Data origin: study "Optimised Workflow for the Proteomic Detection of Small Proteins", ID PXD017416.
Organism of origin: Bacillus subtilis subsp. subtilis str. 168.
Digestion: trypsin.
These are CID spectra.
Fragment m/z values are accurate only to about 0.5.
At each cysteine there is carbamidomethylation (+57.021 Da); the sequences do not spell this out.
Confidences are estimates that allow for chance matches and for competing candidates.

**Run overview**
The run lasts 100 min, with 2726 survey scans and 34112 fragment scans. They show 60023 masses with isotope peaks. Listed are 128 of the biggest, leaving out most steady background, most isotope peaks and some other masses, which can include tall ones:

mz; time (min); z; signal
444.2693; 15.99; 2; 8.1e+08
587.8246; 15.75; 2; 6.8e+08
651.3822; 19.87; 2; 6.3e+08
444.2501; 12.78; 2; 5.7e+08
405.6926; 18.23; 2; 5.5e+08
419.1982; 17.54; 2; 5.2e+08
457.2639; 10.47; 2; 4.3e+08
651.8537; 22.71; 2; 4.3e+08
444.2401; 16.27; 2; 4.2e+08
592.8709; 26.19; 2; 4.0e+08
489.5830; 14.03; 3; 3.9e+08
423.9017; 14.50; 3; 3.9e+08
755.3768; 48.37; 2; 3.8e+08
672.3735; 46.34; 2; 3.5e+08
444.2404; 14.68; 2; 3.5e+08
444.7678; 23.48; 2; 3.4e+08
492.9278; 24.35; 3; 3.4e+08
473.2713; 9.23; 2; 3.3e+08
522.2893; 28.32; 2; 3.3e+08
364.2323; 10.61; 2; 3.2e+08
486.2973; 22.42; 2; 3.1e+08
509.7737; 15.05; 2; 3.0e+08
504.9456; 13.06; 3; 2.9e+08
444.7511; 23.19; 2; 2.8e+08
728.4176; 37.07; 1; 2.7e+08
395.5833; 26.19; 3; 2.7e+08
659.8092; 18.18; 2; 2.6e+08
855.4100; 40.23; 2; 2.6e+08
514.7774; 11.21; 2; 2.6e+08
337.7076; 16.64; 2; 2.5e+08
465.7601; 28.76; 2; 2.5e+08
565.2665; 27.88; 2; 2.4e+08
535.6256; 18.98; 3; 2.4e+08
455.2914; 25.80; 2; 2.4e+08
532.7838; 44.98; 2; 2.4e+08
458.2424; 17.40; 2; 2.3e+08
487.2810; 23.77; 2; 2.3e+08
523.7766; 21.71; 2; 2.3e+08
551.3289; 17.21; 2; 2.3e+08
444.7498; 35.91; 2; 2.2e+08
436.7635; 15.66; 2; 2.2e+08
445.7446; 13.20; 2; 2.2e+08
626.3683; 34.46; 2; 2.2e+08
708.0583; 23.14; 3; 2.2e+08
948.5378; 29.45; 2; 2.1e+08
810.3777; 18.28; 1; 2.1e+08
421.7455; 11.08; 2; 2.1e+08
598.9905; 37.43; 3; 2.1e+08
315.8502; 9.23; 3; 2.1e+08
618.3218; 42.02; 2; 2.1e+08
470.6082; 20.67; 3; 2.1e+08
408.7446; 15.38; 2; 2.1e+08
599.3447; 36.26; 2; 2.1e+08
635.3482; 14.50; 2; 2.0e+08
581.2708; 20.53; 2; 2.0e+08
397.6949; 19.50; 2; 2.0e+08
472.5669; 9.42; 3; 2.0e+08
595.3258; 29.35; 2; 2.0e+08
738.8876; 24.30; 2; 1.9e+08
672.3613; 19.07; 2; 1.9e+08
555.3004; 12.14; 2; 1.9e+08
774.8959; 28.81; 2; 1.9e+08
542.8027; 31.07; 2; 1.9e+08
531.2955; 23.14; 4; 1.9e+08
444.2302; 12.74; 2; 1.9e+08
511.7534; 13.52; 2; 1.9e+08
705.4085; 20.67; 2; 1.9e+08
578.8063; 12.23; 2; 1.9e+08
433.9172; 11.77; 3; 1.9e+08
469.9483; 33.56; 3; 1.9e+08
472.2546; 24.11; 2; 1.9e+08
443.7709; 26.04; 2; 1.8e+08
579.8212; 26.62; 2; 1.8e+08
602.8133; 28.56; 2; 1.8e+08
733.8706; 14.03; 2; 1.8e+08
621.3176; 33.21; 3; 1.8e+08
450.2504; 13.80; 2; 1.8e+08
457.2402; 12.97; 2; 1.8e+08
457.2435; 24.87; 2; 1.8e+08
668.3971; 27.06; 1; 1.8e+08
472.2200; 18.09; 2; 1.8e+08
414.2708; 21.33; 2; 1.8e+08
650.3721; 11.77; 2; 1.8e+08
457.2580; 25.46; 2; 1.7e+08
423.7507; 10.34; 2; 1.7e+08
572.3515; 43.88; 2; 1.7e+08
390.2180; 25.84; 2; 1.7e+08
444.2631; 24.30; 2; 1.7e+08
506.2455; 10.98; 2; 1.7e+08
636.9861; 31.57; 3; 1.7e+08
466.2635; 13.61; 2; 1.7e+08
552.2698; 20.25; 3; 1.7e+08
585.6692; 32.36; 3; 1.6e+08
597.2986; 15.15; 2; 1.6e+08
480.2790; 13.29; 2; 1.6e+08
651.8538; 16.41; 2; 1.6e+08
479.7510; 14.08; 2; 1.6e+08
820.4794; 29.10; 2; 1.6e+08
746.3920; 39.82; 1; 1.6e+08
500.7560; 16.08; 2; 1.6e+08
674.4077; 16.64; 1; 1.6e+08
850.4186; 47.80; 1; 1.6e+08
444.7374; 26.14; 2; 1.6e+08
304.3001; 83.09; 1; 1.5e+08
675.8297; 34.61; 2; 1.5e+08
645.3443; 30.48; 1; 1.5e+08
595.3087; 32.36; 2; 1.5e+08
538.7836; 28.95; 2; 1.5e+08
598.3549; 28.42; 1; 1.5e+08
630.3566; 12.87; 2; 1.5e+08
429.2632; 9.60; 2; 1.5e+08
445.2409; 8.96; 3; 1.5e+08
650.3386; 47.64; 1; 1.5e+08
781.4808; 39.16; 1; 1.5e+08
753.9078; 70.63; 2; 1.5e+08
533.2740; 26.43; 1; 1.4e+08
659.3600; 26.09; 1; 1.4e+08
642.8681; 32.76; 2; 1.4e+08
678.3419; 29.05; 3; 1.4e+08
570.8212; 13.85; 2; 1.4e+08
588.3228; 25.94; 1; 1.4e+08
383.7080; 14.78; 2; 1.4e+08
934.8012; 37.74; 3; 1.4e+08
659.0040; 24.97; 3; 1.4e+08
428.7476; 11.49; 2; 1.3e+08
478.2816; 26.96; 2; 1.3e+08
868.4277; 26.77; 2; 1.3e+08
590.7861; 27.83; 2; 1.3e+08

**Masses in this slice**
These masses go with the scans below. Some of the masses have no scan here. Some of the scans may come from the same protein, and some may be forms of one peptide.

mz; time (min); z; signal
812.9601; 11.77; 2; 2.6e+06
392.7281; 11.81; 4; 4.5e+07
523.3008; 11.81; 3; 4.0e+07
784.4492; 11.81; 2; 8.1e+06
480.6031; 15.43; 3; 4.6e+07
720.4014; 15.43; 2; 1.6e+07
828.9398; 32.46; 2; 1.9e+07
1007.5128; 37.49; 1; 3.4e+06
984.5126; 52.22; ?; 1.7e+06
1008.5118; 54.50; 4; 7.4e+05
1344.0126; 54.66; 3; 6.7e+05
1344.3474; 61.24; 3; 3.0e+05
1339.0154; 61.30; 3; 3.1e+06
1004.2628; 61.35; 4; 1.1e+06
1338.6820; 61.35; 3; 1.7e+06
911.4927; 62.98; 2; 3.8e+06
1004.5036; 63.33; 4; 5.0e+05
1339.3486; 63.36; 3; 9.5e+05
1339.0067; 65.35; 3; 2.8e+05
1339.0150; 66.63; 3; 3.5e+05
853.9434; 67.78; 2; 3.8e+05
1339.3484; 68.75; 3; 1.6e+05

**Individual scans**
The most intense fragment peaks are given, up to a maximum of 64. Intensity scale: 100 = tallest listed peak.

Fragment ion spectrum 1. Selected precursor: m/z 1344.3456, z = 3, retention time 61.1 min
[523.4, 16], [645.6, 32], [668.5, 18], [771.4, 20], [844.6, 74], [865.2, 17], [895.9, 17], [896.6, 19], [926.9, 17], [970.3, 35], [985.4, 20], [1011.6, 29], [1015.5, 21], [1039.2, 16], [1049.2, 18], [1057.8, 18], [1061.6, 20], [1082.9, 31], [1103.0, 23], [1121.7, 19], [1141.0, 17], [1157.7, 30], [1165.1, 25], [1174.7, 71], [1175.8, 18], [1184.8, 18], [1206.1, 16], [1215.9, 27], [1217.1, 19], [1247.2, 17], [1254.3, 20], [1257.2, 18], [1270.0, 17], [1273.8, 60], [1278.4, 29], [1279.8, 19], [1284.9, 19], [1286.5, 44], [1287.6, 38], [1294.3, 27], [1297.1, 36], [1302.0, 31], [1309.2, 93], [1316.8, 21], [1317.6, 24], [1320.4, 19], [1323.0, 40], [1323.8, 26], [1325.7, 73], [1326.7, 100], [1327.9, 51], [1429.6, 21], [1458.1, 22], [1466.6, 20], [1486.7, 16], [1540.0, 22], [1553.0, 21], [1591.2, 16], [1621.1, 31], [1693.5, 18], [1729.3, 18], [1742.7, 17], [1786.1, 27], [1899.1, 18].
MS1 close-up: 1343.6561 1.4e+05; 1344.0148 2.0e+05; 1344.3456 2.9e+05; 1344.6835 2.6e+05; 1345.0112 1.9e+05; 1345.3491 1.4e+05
Identified fragments: y8 = 844.6; y11 = 1174.7; y12 = 1273.8; y6 = 645.6; y15 = 1621.1; y11-NH3 = 1157.7; b35++ = 1786.1; y14 = 1458.1; b28++ = 1429.6; b11 = 896.6; y11 M+1 = 1175.8; b24++ = 1206.1
Call: VIGVGGGGNNAVNRM(ox)IENEVQ(deam)GVEYIAVNTDAQALNLSK (confidence 25%); alternatively VIGVGGGGNNAVNRM(ox)IEN(deam)EVQGVEYIAVNTDAQALNLSK (confidence 20%); alternatively VIGVGGGGNNAVN(deam)RM(ox)IENEVQGVEYIAVNTDAQALNLSK (confidence 15%); alternatively VIGVGGGGNNAVNRM(ox)IENEVQGVEYIAVNTDAQALNLSK at M+1 (confidence 10%)
Source protein: Cell division protein FtsZ (ftsZ, P17865), if the peptide is right

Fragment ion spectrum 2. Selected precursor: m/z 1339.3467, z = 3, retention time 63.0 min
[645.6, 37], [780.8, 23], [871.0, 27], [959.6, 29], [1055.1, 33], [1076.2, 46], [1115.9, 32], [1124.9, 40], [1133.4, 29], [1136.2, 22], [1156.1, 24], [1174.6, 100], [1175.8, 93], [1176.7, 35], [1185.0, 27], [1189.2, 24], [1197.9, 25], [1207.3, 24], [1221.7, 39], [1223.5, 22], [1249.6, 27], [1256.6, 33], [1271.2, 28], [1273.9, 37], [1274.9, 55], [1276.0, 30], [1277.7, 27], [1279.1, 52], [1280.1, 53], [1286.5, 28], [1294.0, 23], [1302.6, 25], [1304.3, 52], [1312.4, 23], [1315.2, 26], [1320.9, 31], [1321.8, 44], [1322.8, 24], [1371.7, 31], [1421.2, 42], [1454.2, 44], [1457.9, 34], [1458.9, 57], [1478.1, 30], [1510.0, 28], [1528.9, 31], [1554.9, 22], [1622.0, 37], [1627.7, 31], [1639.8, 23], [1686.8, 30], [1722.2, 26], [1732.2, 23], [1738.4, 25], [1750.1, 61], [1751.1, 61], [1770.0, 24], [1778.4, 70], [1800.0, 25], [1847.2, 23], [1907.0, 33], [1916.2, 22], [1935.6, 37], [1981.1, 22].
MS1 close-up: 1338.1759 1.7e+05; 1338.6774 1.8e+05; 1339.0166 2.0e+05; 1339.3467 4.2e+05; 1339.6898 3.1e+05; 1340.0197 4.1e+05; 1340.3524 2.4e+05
Identified fragments: y11 = 1174.6; y11 M+1 = 1175.8; y16 M+1 = 1751.1; y16 = 1750.1; b25++ = 1280.1; b28++ = 1421.2; b32++ = 1622.0; y12 = 1273.9; y6 = 645.6; y14 = 1457.9; b30++ = 1528.9; b27++ = 1371.7; y9 = 959.6; y36+++ or b14-NH3 = 1249.6; y32++ = 1738.4; b17 = 1639.8
Call: VIGVGGGGN(deam)NAVNRMIENEVQGVEYIAVNTDAQALNLSK at M+1 (confidence 40%); alternatively VIGVGGGGNNAVNR(cit)MIENEVQGVEYIAVN(deam)TDAQALNLSK (confidence 20%); alternatively VIGVGGGGNNAVNR(cit)MIENEVQGVEYIAVNTDAQ(deam)ALNLSK (confidence 10%)
Source protein: Cell division protein FtsZ (ftsZ, P17865), if the peptide is right

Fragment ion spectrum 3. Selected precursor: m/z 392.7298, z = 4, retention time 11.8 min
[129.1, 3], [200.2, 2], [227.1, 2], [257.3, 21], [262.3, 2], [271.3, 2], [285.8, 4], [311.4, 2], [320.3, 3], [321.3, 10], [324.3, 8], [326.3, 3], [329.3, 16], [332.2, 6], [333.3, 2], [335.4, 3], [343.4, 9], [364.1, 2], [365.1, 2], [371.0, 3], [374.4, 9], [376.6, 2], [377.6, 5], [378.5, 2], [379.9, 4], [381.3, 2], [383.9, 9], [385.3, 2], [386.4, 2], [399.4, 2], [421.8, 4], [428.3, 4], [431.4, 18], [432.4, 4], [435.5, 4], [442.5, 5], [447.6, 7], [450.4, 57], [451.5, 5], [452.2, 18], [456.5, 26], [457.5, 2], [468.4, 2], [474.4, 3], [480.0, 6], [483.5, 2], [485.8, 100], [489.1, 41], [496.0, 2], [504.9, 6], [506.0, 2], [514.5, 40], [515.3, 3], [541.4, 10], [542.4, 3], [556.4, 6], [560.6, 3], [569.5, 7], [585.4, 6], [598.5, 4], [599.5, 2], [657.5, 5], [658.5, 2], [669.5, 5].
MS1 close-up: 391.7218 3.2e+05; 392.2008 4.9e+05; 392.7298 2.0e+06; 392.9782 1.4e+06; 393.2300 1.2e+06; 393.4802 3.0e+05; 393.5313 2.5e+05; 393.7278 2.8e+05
Identified fragments: y10++ or y15+++ = 485.8; y9++ = 450.4; y11++ = 514.5; b10++ = 456.5; y2-H2O = 257.3; y4 = 431.4; y14+++ = 452.2; y6++ = 329.3; b5 = 541.4; a3 or y11+++ = 343.4; y10+++ = 324.3; y3 = 332.2; y6 = 657.5; b7 = 669.5; b4 = 428.3; b6 = 598.5; y4 M+1 = 432.4; b6 M+1 = 599.5; y6 M+1 = 658.5
Call: LTRGLGAGANPEVGKK (confidence 90%)
Source protein: Cell division protein FtsZ (ftsZ, P17865)

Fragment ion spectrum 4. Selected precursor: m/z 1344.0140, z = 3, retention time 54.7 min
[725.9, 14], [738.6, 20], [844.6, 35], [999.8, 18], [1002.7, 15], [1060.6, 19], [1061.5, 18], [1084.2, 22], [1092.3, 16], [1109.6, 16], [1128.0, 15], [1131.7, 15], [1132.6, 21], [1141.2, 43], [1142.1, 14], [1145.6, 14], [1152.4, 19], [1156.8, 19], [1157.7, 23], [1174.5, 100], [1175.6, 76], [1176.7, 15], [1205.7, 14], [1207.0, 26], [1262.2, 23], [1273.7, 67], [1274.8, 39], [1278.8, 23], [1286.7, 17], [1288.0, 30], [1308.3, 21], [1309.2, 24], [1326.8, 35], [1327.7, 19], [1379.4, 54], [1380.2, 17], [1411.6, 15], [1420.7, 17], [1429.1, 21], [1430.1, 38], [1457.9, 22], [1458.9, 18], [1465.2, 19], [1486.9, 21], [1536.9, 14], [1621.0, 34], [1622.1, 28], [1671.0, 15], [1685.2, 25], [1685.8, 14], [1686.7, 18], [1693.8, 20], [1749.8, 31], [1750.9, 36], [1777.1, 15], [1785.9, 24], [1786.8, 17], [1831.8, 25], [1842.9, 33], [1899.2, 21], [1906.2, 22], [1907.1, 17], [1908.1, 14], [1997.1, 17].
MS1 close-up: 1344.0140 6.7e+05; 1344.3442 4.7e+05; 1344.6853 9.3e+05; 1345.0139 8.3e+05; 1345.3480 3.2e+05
Identified fragments: y11 = 1174.5; y11 M+1 = 1175.6; y12 = 1273.7; b27++ = 1379.4; b23++ = 1141.2; y12 M+1 = 1274.8; y16 M+1 = 1750.9; y8 = 844.6; y15 = 1621.0; y16 = 1749.8; y15 M+1 = 1622.1; b35++ = 1785.9; y11-NH3 = 1157.7; y18 = 1906.2; y14 = 1457.9; b28++ = 1429.1; b37++ = 1899.2; b33++ = 1693.8; y10 = 1060.6; y14 M+1 = 1458.9; y18 M+1 = 1907.1; b20 = 1997.1; b13 = 1109.6; y21++ = 1131.7; y31+++ = 1145.6; b24++ = 1205.7
Call: VIGVGGGGNNAVNRM(ox)IENEVQGVEYIAVNTDAQALNLSK (confidence 90%)
Source protein: Cell division protein FtsZ (ftsZ, P17865)

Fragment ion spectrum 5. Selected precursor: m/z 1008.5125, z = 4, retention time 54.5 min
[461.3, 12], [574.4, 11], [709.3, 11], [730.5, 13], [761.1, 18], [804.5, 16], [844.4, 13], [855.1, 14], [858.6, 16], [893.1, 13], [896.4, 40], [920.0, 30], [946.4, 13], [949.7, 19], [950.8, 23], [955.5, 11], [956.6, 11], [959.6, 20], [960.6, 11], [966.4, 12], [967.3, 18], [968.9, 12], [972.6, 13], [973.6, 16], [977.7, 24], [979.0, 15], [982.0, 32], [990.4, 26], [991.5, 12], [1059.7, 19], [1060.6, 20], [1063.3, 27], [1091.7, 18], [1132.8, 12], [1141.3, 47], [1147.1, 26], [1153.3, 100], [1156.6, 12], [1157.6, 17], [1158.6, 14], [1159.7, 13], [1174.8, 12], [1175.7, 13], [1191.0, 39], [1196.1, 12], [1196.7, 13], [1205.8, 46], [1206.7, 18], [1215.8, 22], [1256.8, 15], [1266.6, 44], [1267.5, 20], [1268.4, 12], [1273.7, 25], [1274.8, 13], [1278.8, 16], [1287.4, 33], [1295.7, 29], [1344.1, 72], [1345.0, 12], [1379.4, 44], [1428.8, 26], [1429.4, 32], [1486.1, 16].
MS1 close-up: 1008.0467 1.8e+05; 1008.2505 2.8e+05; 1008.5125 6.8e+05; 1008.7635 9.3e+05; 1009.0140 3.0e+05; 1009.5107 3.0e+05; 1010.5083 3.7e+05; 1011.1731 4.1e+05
Identified fragments: b26++ = 1344.1; b23++ = 1141.3; b24++ = 1205.8; b27++ = 1379.4; b11 = 896.4; b25++ = 1287.4; b21++ = 1063.3; b28++ = 1428.8; y12 = 1273.7; y9 = 959.6; y10 = 1060.6; b19++ = 949.7; b22++ or b13-H2O = 1091.7; y11-NH3 = 1157.6; b29++ = 1486.1; y11-NH3 M+1 = 1158.6; y8 = 844.4; y12 M+1 = 1274.8; y4 = 461.3; y11 = 1174.8; y11-H2O = 1156.6; y9 M+1 = 960.6; y5 = 574.4
Call: VIGVGGGGNNAVNRM(ox)IENEVQGVEYIAVNTDAQALNLSK at M+1 (confidence 70%)
Source protein: Cell division protein FtsZ (ftsZ, P17865), if the peptide is right

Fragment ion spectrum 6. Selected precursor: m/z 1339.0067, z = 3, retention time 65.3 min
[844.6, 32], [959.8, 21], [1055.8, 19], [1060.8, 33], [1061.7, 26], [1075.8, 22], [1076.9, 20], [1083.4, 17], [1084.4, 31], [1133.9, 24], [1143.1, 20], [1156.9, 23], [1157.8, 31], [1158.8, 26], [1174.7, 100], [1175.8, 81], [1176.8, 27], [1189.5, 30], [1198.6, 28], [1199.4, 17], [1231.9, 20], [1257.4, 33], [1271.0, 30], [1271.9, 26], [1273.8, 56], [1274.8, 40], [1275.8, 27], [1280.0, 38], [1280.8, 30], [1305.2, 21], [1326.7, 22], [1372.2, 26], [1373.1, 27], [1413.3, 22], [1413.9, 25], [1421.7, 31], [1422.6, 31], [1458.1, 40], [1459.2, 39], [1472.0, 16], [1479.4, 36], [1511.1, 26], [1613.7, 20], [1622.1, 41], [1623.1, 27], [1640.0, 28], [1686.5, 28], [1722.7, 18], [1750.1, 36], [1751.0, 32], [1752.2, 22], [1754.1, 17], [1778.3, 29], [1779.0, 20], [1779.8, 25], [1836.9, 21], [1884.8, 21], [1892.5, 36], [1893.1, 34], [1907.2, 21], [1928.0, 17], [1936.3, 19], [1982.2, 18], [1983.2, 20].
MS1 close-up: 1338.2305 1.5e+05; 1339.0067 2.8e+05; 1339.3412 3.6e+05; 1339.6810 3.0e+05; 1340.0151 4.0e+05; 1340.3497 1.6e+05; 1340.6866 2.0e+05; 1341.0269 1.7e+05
Identified fragments: y11 = 1174.7; y11 M+1 = 1175.8; y12 = 1273.8; b32++ = 1622.1; y12 M+1 = 1274.8; y14 = 1458.1; y14 M+1 = 1459.2; b25++ = 1280.0; y16 = 1750.1; y10 = 1060.8; y8 = 844.6; y16 M+1 = 1751.0; b22++ = 1084.4; b28++ = 1421.7; y22++ or b24-H2O++ = 1189.5; b35++ = 1778.3; y10 M+1 = 1061.7; y27++ = 1511.1; b23++ = 1133.9; y9 = 959.8; b20 M+1 = 1983.2; b21++ = 1055.8; b20 = 1982.2; b18 = 1754.1
Call: VIGVGGGGNNAVNRMIEN(deam)EVQGVEYIAVNTDAQALNLSK (confidence 20%); alternatively VIGVGGGGN(deam)NAVNRMIENEVQGVEYIAVNTDAQALNLSK (confidence 15%); alternatively VIGVGGGGNNAVNRMIENEVQ(deam)GVEYIAVNTDAQALNLSK (confidence 15%); alternatively VIGVGGGGNN(deam)AVNRMIENEVQGVEYIAVNTDAQALNLSK (confidence 15%)
Positional isomers that this scan does not fully resolve.
Source protein: Cell division protein FtsZ (ftsZ, P17865), if the peptide is right

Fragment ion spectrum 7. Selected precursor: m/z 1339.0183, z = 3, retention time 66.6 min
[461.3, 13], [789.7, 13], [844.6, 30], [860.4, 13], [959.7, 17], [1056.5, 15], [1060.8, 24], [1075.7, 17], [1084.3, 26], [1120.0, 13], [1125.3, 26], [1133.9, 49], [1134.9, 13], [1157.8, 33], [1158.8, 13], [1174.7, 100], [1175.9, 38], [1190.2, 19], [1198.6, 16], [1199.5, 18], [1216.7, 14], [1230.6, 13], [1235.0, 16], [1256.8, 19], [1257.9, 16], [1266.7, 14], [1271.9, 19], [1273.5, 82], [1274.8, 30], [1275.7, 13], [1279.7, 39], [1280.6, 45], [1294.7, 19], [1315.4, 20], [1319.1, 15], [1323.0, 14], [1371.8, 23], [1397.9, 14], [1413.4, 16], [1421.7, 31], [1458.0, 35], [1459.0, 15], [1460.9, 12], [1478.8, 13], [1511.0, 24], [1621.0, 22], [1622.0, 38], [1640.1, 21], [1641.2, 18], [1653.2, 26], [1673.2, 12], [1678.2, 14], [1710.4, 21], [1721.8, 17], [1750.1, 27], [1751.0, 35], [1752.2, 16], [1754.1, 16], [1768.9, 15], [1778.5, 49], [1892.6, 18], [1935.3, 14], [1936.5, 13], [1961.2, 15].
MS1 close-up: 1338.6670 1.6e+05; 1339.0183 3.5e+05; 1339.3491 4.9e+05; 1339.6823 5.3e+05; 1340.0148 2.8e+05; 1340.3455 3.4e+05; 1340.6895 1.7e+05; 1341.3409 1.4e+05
Identified fragments: y11 = 1174.7; b23++ = 1133.9; b25++ = 1279.7; y11 M+1 = 1175.9; b32++ = 1622.0; y14 = 1458.0; y16 M+1 = 1751.0; y11-NH3 = 1157.8; y8 = 844.6; y16 = 1750.1; b22++ = 1084.3; y30++ = 1653.2; y10 = 1060.8; b16 or y27++ = 1511.0; b27++ = 1371.8; y15 = 1621.0; b17 = 1640.1; y12-NH3 = 1256.8; b17 M+1 = 1641.2; b34++ = 1721.8; y9 = 959.7; y12-NH3 M+1 = 1257.9; b18 = 1754.1; y14 M+1 = 1459.0; b14 = 1266.7; y35+++ = 1216.7; b15 = 1397.9; b38++ = 1935.3; y11-NH3 M+1 = 1158.8; y4 = 461.3
Call: VIGVGGGGNNAVNR(cit)MIENEVQGVEYIAVNTDAQALNLSK (confidence 25%); alternatively VIGVGGGGNNAVNRMIEN(deam)EVQGVEYIAVNTDAQALNLSK (confidence 20%); alternatively VIGVGGGGNNAVNRMIENEVQ(deam)GVEYIAVNTDAQALNLSK (confidence 15%); alternatively VIGVGGGGNN(deam)AVNRMIENEVQGVEYIAVNTDAQALNLSK (confidence 15%)
Positional isomers that this scan does not fully resolve.
Source protein: Cell division protein FtsZ (ftsZ, P17865), if the peptide is right

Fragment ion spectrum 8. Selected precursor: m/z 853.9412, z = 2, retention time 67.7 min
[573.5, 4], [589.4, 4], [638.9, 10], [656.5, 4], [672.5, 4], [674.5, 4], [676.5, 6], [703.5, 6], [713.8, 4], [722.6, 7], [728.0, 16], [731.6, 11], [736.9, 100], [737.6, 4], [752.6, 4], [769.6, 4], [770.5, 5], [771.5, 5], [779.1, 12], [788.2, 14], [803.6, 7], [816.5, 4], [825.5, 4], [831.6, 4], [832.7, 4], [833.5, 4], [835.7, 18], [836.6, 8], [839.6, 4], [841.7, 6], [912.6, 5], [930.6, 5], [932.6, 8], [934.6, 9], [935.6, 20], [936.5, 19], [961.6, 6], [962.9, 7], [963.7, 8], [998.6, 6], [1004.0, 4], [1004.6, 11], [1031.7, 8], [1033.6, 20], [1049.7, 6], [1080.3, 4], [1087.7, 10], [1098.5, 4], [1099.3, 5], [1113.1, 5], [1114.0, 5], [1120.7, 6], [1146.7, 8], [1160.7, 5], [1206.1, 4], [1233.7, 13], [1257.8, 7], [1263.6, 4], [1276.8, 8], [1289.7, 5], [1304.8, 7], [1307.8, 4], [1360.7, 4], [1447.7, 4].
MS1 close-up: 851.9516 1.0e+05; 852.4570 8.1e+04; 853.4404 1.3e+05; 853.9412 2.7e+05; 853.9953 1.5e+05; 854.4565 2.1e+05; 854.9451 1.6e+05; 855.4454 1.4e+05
Identified fragments: none made
Call: no peptide assigned

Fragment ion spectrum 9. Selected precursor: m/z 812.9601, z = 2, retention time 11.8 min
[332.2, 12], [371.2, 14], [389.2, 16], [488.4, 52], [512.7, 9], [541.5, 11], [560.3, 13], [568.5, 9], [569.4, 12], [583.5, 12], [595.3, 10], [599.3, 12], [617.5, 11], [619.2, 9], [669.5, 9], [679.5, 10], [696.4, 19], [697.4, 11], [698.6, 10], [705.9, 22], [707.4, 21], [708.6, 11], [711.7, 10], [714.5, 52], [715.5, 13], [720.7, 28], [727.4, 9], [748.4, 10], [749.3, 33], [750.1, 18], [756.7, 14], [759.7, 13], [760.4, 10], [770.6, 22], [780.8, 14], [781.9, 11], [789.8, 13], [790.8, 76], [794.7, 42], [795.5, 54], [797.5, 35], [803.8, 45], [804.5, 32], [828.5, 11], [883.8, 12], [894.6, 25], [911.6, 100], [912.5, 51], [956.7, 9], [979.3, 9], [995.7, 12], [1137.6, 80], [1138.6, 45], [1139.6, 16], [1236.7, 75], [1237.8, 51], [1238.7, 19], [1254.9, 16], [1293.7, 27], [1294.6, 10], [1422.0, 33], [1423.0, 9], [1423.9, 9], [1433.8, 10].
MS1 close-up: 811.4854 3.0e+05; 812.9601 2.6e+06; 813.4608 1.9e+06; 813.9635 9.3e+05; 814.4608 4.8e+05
Identified fragments: none made
Call: not identified

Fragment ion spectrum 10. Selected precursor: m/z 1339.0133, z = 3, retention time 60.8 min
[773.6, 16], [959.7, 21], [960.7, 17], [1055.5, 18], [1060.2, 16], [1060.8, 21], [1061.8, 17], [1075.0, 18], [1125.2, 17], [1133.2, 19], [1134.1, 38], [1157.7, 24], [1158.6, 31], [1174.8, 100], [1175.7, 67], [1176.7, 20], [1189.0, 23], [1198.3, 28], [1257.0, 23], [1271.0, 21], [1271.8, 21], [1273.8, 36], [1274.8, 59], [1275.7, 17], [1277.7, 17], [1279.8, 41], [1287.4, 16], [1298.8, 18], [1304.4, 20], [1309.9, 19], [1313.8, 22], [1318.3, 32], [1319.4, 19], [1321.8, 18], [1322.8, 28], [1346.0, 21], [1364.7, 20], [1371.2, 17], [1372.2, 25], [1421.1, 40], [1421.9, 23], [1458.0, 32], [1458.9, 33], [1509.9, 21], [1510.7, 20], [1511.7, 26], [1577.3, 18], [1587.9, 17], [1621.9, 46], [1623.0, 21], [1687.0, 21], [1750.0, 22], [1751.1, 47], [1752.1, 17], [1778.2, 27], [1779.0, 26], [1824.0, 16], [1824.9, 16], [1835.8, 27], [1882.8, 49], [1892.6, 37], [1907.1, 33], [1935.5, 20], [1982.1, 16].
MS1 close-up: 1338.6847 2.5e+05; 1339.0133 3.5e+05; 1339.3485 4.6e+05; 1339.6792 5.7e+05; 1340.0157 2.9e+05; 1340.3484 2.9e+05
Identified fragments: y11 = 1175.7; y12 = 1274.8; b37-H2O++ = 1882.8; y16 = 1751.1; y15 = 1621.9; b28++ = 1421.1; y18 = 1907.1; y14 = 1458.9; b35++ = 1778.2; y11-H2O = 1157.7; b16 = 1509.9; y9 = 959.7; y15 M+1 = 1623.0; y11 M+1 = 1176.7; b16 M+1 = 1510.7; b23++ = 1133.2; b31-H2O++ = 1577.3; b21++ = 1055.5; b27++ = 1371.2; y12 M+1 = 1275.7; y16 M+1 = 1752.1; y7 = 773.6; y35++ = 1824.0
Call: VIGVGGGGNNAVNRMIENEVQGVEYIAVN(deam)TDAQALNLSK (confidence 25%); alternatively VIGVGGGGNNAVNRMIEN(deam)EVQGVEYIAVNTDAQALNLSK (confidence 15%); alternatively VIGVGGGGNNAVNRMIENEVQGVEYIAVNTDAQ(deam)ALNLSK (confidence 10%); alternatively VIGVGGGGNNAVNRMIENEVQ(deam)GVEYIAVNTDAQALNLSK (confidence 10%)
Positional isomers that this scan does not fully resolve.
Source protein: Cell division protein FtsZ (ftsZ, P17865), if the peptide is right

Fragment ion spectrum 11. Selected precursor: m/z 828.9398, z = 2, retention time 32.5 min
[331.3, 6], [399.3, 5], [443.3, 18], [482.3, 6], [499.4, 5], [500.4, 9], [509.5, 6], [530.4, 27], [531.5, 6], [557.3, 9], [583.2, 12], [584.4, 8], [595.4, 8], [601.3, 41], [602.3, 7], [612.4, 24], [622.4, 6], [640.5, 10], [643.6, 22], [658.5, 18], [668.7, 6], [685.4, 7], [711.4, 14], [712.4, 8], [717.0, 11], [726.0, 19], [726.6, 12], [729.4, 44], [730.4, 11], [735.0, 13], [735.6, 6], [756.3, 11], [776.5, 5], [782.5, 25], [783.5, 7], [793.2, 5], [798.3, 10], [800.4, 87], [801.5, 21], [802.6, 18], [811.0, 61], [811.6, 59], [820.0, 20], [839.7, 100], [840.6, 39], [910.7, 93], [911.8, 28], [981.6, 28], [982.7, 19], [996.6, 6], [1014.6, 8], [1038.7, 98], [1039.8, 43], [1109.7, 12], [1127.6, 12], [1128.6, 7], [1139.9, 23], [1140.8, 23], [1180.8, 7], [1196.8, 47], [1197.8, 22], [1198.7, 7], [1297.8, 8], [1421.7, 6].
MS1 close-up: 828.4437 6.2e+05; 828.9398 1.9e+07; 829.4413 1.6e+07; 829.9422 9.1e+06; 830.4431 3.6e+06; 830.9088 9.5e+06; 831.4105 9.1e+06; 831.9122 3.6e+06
Identified fragments: y8 = 839.7; y11 = 1038.7; y9 = 910.7; b11-H2O or y18++ = 800.4; y13 = 1196.8; b10-H2O = 729.4; y11 M+1 = 1039.8; b8-H2O = 601.3; y8 M+1 = 840.6; y9 M+1 = 911.8; y10 = 981.6; y5 = 530.4; y12 = 1139.9; y13 M+1 = 1197.8; y6 = 643.6; p-H2O++ = 820.0; y17-H2O++ = 726.0; y10 M+1 = 982.7; b6-H2O = 443.3; y17++ = 735.0; b14 = 1127.6; b14-H2O = 1109.7; b10-H2O M+1 = 730.4; y14-H2O++ = 640.5; b7-H2O = 500.4; b13 = 1014.6; y14 = 1297.8; b14 M+1 = 1128.6; y3 = 331.3; b13-H2O = 996.6; b17-H2O = 1421.7; y5 M+1 = 531.5
Call: GMGGGTGTGAAPVIAQIAK (confidence 99%)
Source protein: Cell division protein FtsZ (ftsZ, P17865)

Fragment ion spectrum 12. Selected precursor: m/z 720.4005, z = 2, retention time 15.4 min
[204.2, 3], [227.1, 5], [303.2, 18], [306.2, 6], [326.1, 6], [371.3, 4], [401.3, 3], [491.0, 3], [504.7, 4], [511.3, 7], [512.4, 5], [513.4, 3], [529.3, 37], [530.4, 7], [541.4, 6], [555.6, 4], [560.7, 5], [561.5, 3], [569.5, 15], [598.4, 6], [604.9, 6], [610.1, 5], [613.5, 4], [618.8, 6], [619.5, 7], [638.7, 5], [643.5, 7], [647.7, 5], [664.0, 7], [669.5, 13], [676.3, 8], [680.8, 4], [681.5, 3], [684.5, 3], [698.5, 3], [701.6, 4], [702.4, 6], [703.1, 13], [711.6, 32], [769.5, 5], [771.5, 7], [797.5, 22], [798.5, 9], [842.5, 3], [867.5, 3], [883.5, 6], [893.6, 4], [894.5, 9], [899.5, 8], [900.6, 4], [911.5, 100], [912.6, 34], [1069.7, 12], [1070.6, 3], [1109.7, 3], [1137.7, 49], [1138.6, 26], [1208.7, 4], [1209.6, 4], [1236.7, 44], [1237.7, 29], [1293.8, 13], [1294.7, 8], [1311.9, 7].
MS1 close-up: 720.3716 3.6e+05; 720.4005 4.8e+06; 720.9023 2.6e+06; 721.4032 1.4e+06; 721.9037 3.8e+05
Relative to scan 3, this peptide measures about 128.10 Da lighter. Shared peaks include that scan's b5, b6 and b7. Moved by the same mass: scan 3's y3 to 204.2 (y2 here), y4 to 303.2 (y3 here), y6 to 529.3 (y5 here).
Identified fragments: b10 = 911.5; b12 = 1137.7; b13 = 1236.7; y5 = 529.3; b10 M+1 = 912.6; p-H2O++ = 711.6; b13 M+1 = 1237.7; b12 M+1 = 1138.6; b9 = 797.5; y3 = 303.2; b12++ = 569.5; b7 = 669.5; b14 = 1293.8; y12 = 1069.7; b9 M+1 = 798.5; b10-NH3 = 894.5; y10 = 899.5; b14 M+1 = 1294.7; y5 M+1 = 530.4; y8 = 771.5; y6 = 643.5; y5-H2O = 511.3; y14++ = 664.0; b5 = 541.4; a10 = 883.5; b6 = 598.4; a9 = 769.5; b3 = 371.3; b10-H2O = 893.6; y13++ = 613.5; y10 M+1 = 900.6; a8 = 698.5; y9 = 842.5; a12 = 1109.7; y2 = 204.2; y12 M+1 = 1070.6
Call: LTRGLGAGANPEVGK (confidence 99%)
Source protein: Cell division protein FtsZ (ftsZ, P17865)

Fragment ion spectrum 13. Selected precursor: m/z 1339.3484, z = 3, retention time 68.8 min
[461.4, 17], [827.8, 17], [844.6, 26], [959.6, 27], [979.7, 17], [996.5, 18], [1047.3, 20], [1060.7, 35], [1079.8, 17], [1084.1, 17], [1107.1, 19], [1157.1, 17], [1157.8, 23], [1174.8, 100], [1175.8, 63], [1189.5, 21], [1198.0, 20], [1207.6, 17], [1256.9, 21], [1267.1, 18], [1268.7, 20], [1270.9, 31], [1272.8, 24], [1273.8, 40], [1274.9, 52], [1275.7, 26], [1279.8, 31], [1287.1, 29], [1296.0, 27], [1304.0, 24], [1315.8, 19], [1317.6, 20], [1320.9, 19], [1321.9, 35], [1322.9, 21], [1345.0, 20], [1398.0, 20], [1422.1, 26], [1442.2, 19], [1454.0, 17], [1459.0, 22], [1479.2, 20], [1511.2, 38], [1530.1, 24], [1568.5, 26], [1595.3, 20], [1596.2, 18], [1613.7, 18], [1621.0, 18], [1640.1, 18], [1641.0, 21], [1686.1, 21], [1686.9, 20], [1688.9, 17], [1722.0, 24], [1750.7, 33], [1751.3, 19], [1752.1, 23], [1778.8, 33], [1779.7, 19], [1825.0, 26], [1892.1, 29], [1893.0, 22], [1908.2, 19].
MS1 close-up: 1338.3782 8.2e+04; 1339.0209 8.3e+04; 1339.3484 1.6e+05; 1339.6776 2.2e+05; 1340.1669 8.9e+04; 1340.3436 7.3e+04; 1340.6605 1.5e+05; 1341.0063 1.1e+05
Identified fragments: y12 = 1274.9; y27++ = 1511.2; y10 = 1060.7; b35++ = 1778.8; b25-H2O++ = 1270.9; b25++ = 1279.8; b37++ = 1892.1; y9 = 959.6; y12 M+1 = 1275.7; y8 = 844.6; b34++ = 1722.0; y11-H2O = 1157.8; y14 = 1459.0; y34+++ or b24++ = 1198.0; b17-H2O = 1621.0; b32-H2O++ = 1613.7; b22++ = 1084.1; y4 = 461.4
Call: VIGVGGGGNNAVNRMIEN(deam)EVQGVEYIAVN(deam)TDAQALNLSK (confidence 20%); alternatively VIGVGGGGNNAVNRMIENEVQ(deam)GVEYIAVN(deam)TDAQALNLSK (confidence 20%); alternatively VIGVGGGGN(deam)NAVNRMIENEVQGVEYIAVNTDAQALNLSK at M+1 (confidence 10%); alternatively VIGVGGGGNNAVNRMIEN(deam)EVQGVEYIAVNTDAQALNLSK at M+1 (confidence 5%)
Source protein: Cell division protein FtsZ (ftsZ, P17865), if the peptide is right

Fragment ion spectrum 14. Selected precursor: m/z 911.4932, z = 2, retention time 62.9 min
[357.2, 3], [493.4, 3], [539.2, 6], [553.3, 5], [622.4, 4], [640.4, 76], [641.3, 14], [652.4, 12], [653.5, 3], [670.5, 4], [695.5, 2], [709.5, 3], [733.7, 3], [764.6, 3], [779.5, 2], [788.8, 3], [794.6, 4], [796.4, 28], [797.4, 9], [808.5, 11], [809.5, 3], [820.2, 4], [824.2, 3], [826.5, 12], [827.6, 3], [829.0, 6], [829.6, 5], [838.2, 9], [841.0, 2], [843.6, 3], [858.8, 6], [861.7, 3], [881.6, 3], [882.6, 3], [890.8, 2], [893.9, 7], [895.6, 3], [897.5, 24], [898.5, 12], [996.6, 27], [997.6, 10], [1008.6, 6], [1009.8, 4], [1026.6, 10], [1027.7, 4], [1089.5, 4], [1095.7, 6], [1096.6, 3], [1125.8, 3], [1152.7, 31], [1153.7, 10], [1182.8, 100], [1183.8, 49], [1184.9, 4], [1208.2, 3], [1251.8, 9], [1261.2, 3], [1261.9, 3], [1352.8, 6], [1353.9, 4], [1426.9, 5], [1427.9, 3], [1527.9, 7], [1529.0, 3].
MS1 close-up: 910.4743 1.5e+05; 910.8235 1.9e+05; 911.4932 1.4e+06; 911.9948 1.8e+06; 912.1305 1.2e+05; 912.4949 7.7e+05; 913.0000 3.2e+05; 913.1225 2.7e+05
Identified fragments: b12 = 1182.8; y5 = 640.4; b12 M+1 = 1183.8; y10 = 1152.7; y6 = 796.4; y8 = 996.6; y7 = 897.5; y5 M+1 = 641.3; b9 = 826.5; y7 M+1 = 898.5; b7-H2O = 652.4; b9-H2O = 808.5; y8 M+1 = 997.6; b11 = 1026.6; y10 M+1 = 1153.7; b16++ = 838.2; y6 M+1 = 797.4; y11 = 1251.8; b15 = 1527.9; y12 = 1352.8; b11-H2O = 1008.6; y9 = 1095.7; b6-H2O = 553.3; b14 = 1426.9; y5-H2O = 622.4; b11-H2O M+1 = 1009.8; b7 = 670.5; y12 M+1 = 1353.9; b11 M+1 = 1027.7; b7-H2O M+1 = 653.5; y9 M+1 = 1096.6; b8-H2O = 709.5; b15 M+1 = 1529.0; b13-H2O = 1261.9; b9-H2O M+1 = 809.5; b9 M+1 = 827.6; b14 M+1 = 1427.9; b4 = 357.2; y6-NH3 = 779.5
Call: DLGALTVGVVTRPFTFE (confidence 99%)
Source protein: Cell division protein FtsZ (ftsZ, P17865)

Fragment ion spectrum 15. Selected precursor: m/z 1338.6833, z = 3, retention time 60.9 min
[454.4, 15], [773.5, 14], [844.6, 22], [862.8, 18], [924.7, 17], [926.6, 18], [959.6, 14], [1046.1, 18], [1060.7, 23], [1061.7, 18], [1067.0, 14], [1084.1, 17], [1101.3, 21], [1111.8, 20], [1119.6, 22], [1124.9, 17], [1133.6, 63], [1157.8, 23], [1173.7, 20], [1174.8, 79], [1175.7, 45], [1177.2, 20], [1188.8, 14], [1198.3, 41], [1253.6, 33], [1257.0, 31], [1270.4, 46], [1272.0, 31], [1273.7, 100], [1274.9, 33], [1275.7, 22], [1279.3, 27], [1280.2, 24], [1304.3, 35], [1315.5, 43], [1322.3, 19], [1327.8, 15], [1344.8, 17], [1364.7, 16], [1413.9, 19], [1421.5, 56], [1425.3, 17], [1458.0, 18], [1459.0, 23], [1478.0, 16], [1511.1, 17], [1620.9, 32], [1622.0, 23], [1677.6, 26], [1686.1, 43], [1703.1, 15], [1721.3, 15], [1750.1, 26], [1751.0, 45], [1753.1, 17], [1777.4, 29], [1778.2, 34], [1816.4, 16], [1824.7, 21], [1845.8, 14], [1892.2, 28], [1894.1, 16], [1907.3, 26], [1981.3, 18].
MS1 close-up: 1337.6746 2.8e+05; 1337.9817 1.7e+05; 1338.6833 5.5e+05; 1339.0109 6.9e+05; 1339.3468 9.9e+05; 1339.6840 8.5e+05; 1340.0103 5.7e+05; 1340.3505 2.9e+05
Relative to scan 4, this peptide measures about 15.99 Da lighter. The peaks in common include that scan's y8, y10, y11, y12, y14, y15 and y16. Shifted by that mass, divided by the ion's charge: that scan's b20 to 1981.3, b35++ to 1777.4.
Identified fragments: y12 = 1273.7; y11 = 1174.8; b25-H2O++ = 1270.4; y11 M+1 = 1175.7; y23++ = 1253.6; y15 = 1620.9; b35++ = 1777.4; b25++ = 1279.3; y16 = 1750.1; y10 = 1060.7; y15 M+1 = 1622.0; y8 = 844.6; b21-H2O++ = 1046.1; y14 = 1458.0; b20 = 1981.3; y10 M+1 = 1061.7; y13 = 1344.8; b18 = 1753.1; b29++ = 1478.0; y13-NH3 = 1327.8; b34++ = 1721.3; y20++ = 1067.0; y22++ or b24-H2O++ = 1188.8; y9 = 959.6; y7 = 773.5
Call: VIGVGGGGNNAVNRMIENEVQGVEYIAVNTDAQALNLSK (confidence 90%)
Source protein: Cell division protein FtsZ (ftsZ, P17865)

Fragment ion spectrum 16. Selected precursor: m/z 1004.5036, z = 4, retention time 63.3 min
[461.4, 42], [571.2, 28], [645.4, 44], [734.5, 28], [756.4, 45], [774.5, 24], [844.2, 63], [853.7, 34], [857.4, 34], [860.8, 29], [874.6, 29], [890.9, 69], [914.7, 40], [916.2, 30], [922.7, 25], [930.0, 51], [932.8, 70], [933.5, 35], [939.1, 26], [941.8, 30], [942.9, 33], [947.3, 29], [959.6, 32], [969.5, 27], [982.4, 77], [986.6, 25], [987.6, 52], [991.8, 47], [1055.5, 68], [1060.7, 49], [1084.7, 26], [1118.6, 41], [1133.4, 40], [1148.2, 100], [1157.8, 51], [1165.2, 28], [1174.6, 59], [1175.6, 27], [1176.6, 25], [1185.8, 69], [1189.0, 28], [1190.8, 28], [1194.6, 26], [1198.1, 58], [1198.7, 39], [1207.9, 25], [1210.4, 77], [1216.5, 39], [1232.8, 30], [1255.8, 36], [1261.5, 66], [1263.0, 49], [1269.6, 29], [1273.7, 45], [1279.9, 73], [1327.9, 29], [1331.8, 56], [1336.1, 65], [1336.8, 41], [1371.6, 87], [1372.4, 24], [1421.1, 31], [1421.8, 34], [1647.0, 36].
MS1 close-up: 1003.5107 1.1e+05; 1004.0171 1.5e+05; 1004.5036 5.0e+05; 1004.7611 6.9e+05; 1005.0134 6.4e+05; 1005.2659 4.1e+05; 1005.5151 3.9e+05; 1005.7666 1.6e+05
Identified fragments: b27++ = 1371.6; b25++ = 1279.9; b21++ = 1055.5; b26++ = 1336.1; y11 = 1174.6; b24++ = 1198.1; y10 = 1060.7; b20++ = 991.8; y12 = 1273.7; y6 = 645.4; y4 = 461.4; b23++ = 1133.4; y35+++ = 1216.5; y9 = 959.6; b28++ = 1421.1; b19++ = 941.8; y22++ or b24-H2O++ = 1189.0; y26+++ = 969.5; y11 M+1 = 1175.6
Call: VIGVGGGGNNAVNR(cit)MIENEVQGVEYIAVNTDAQALNLSK (confidence 35%); alternatively VIGVGGGGNNAVNRMIEN(deam)EVQGVEYIAVNTDAQALNLSK (confidence 20%); alternatively VIGVGGGGNNAVNRMIENEVQ(deam)GVEYIAVNTDAQALNLSK (confidence 10%); alternatively VIGVGGGGNNAVN(deam)RMIENEVQGVEYIAVNTDAQALNLSK (confidence 10%)
Positional isomers that this scan does not fully resolve.
Source protein: Cell division protein FtsZ (ftsZ, P17865), if the peptide is right

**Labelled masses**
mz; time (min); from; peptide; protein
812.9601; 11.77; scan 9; unassigned; -
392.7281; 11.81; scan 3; LTRGLGAGANPEVGKK; ftsZ
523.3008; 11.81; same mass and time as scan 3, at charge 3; LTRGLGAGANPEVGKK; ftsZ
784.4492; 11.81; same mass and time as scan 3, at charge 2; LTRGLGAGANPEVGKK; ftsZ
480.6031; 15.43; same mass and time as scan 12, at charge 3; LTRGLGAGANPEVGK; ftsZ
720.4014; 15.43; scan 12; LTRGLGAGANPEVGK; ftsZ
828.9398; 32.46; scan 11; GMGGGTGTGAAPVIAQIAK; ftsZ
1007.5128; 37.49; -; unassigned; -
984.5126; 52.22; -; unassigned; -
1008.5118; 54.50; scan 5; VIGVGGGGNNAVNRM(ox)IENEVQGVEYIAVNTDAQALNLSK at M+1 (uncertain); ftsZ, if the peptide is right
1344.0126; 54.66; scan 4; VIGVGGGGNNAVNRM(ox)IENEVQGVEYIAVNTDAQALNLSK; ftsZ
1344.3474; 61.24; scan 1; VIGVGGGGNNAVNRM(ox)IENEVQ(deam)GVEYIAVNTDAQALNLSK (only a guess); ftsZ, if the peptide is right
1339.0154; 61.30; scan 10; VIGVGGGGNNAVNRMIENEVQGVEYIAVN(deam)TDAQALNLSK (only a guess); ftsZ, if the peptide is right
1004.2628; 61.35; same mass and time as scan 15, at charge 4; VIGVGGGGNNAVNRMIENEVQGVEYIAVNTDAQALNLSK; ftsZ
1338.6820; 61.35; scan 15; VIGVGGGGNNAVNRMIENEVQGVEYIAVNTDAQALNLSK; ftsZ
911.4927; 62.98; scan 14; DLGALTVGVVTRPFTFE; ftsZ
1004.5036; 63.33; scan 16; VIGVGGGGNNAVNR(cit)MIENEVQGVEYIAVNTDAQALNLSK (only a guess); ftsZ, if the peptide is right
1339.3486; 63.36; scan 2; VIGVGGGGN(deam)NAVNRMIENEVQGVEYIAVNTDAQALNLSK at M+1 (only a guess); ftsZ, if the peptide is right
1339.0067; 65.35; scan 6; VIGVGGGGNNAVNRMIEN(deam)EVQGVEYIAVNTDAQALNLSK (only a guess); ftsZ, if the peptide is right
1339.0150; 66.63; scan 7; VIGVGGGGNNAVNR(cit)MIENEVQGVEYIAVNTDAQALNLSK (only a guess); ftsZ, if the peptide is right
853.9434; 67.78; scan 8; unassigned; -
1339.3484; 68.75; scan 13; VIGVGGGGNNAVNRMIEN(deam)EVQGVEYIAVN(deam)TDAQALNLSK (only a guess); ftsZ, if the peptide is right

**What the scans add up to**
- Scans 3, 4, 11, 12, 14 and 15: 5 peptides of Cell division protein FtsZ (ftsZ, P17865). These scans cover residues 16-54, 65-80 and 104-139 of its 382 residues. Scans 1, 2, 5, 6, 7, 10, 13 and 16 may belong here too.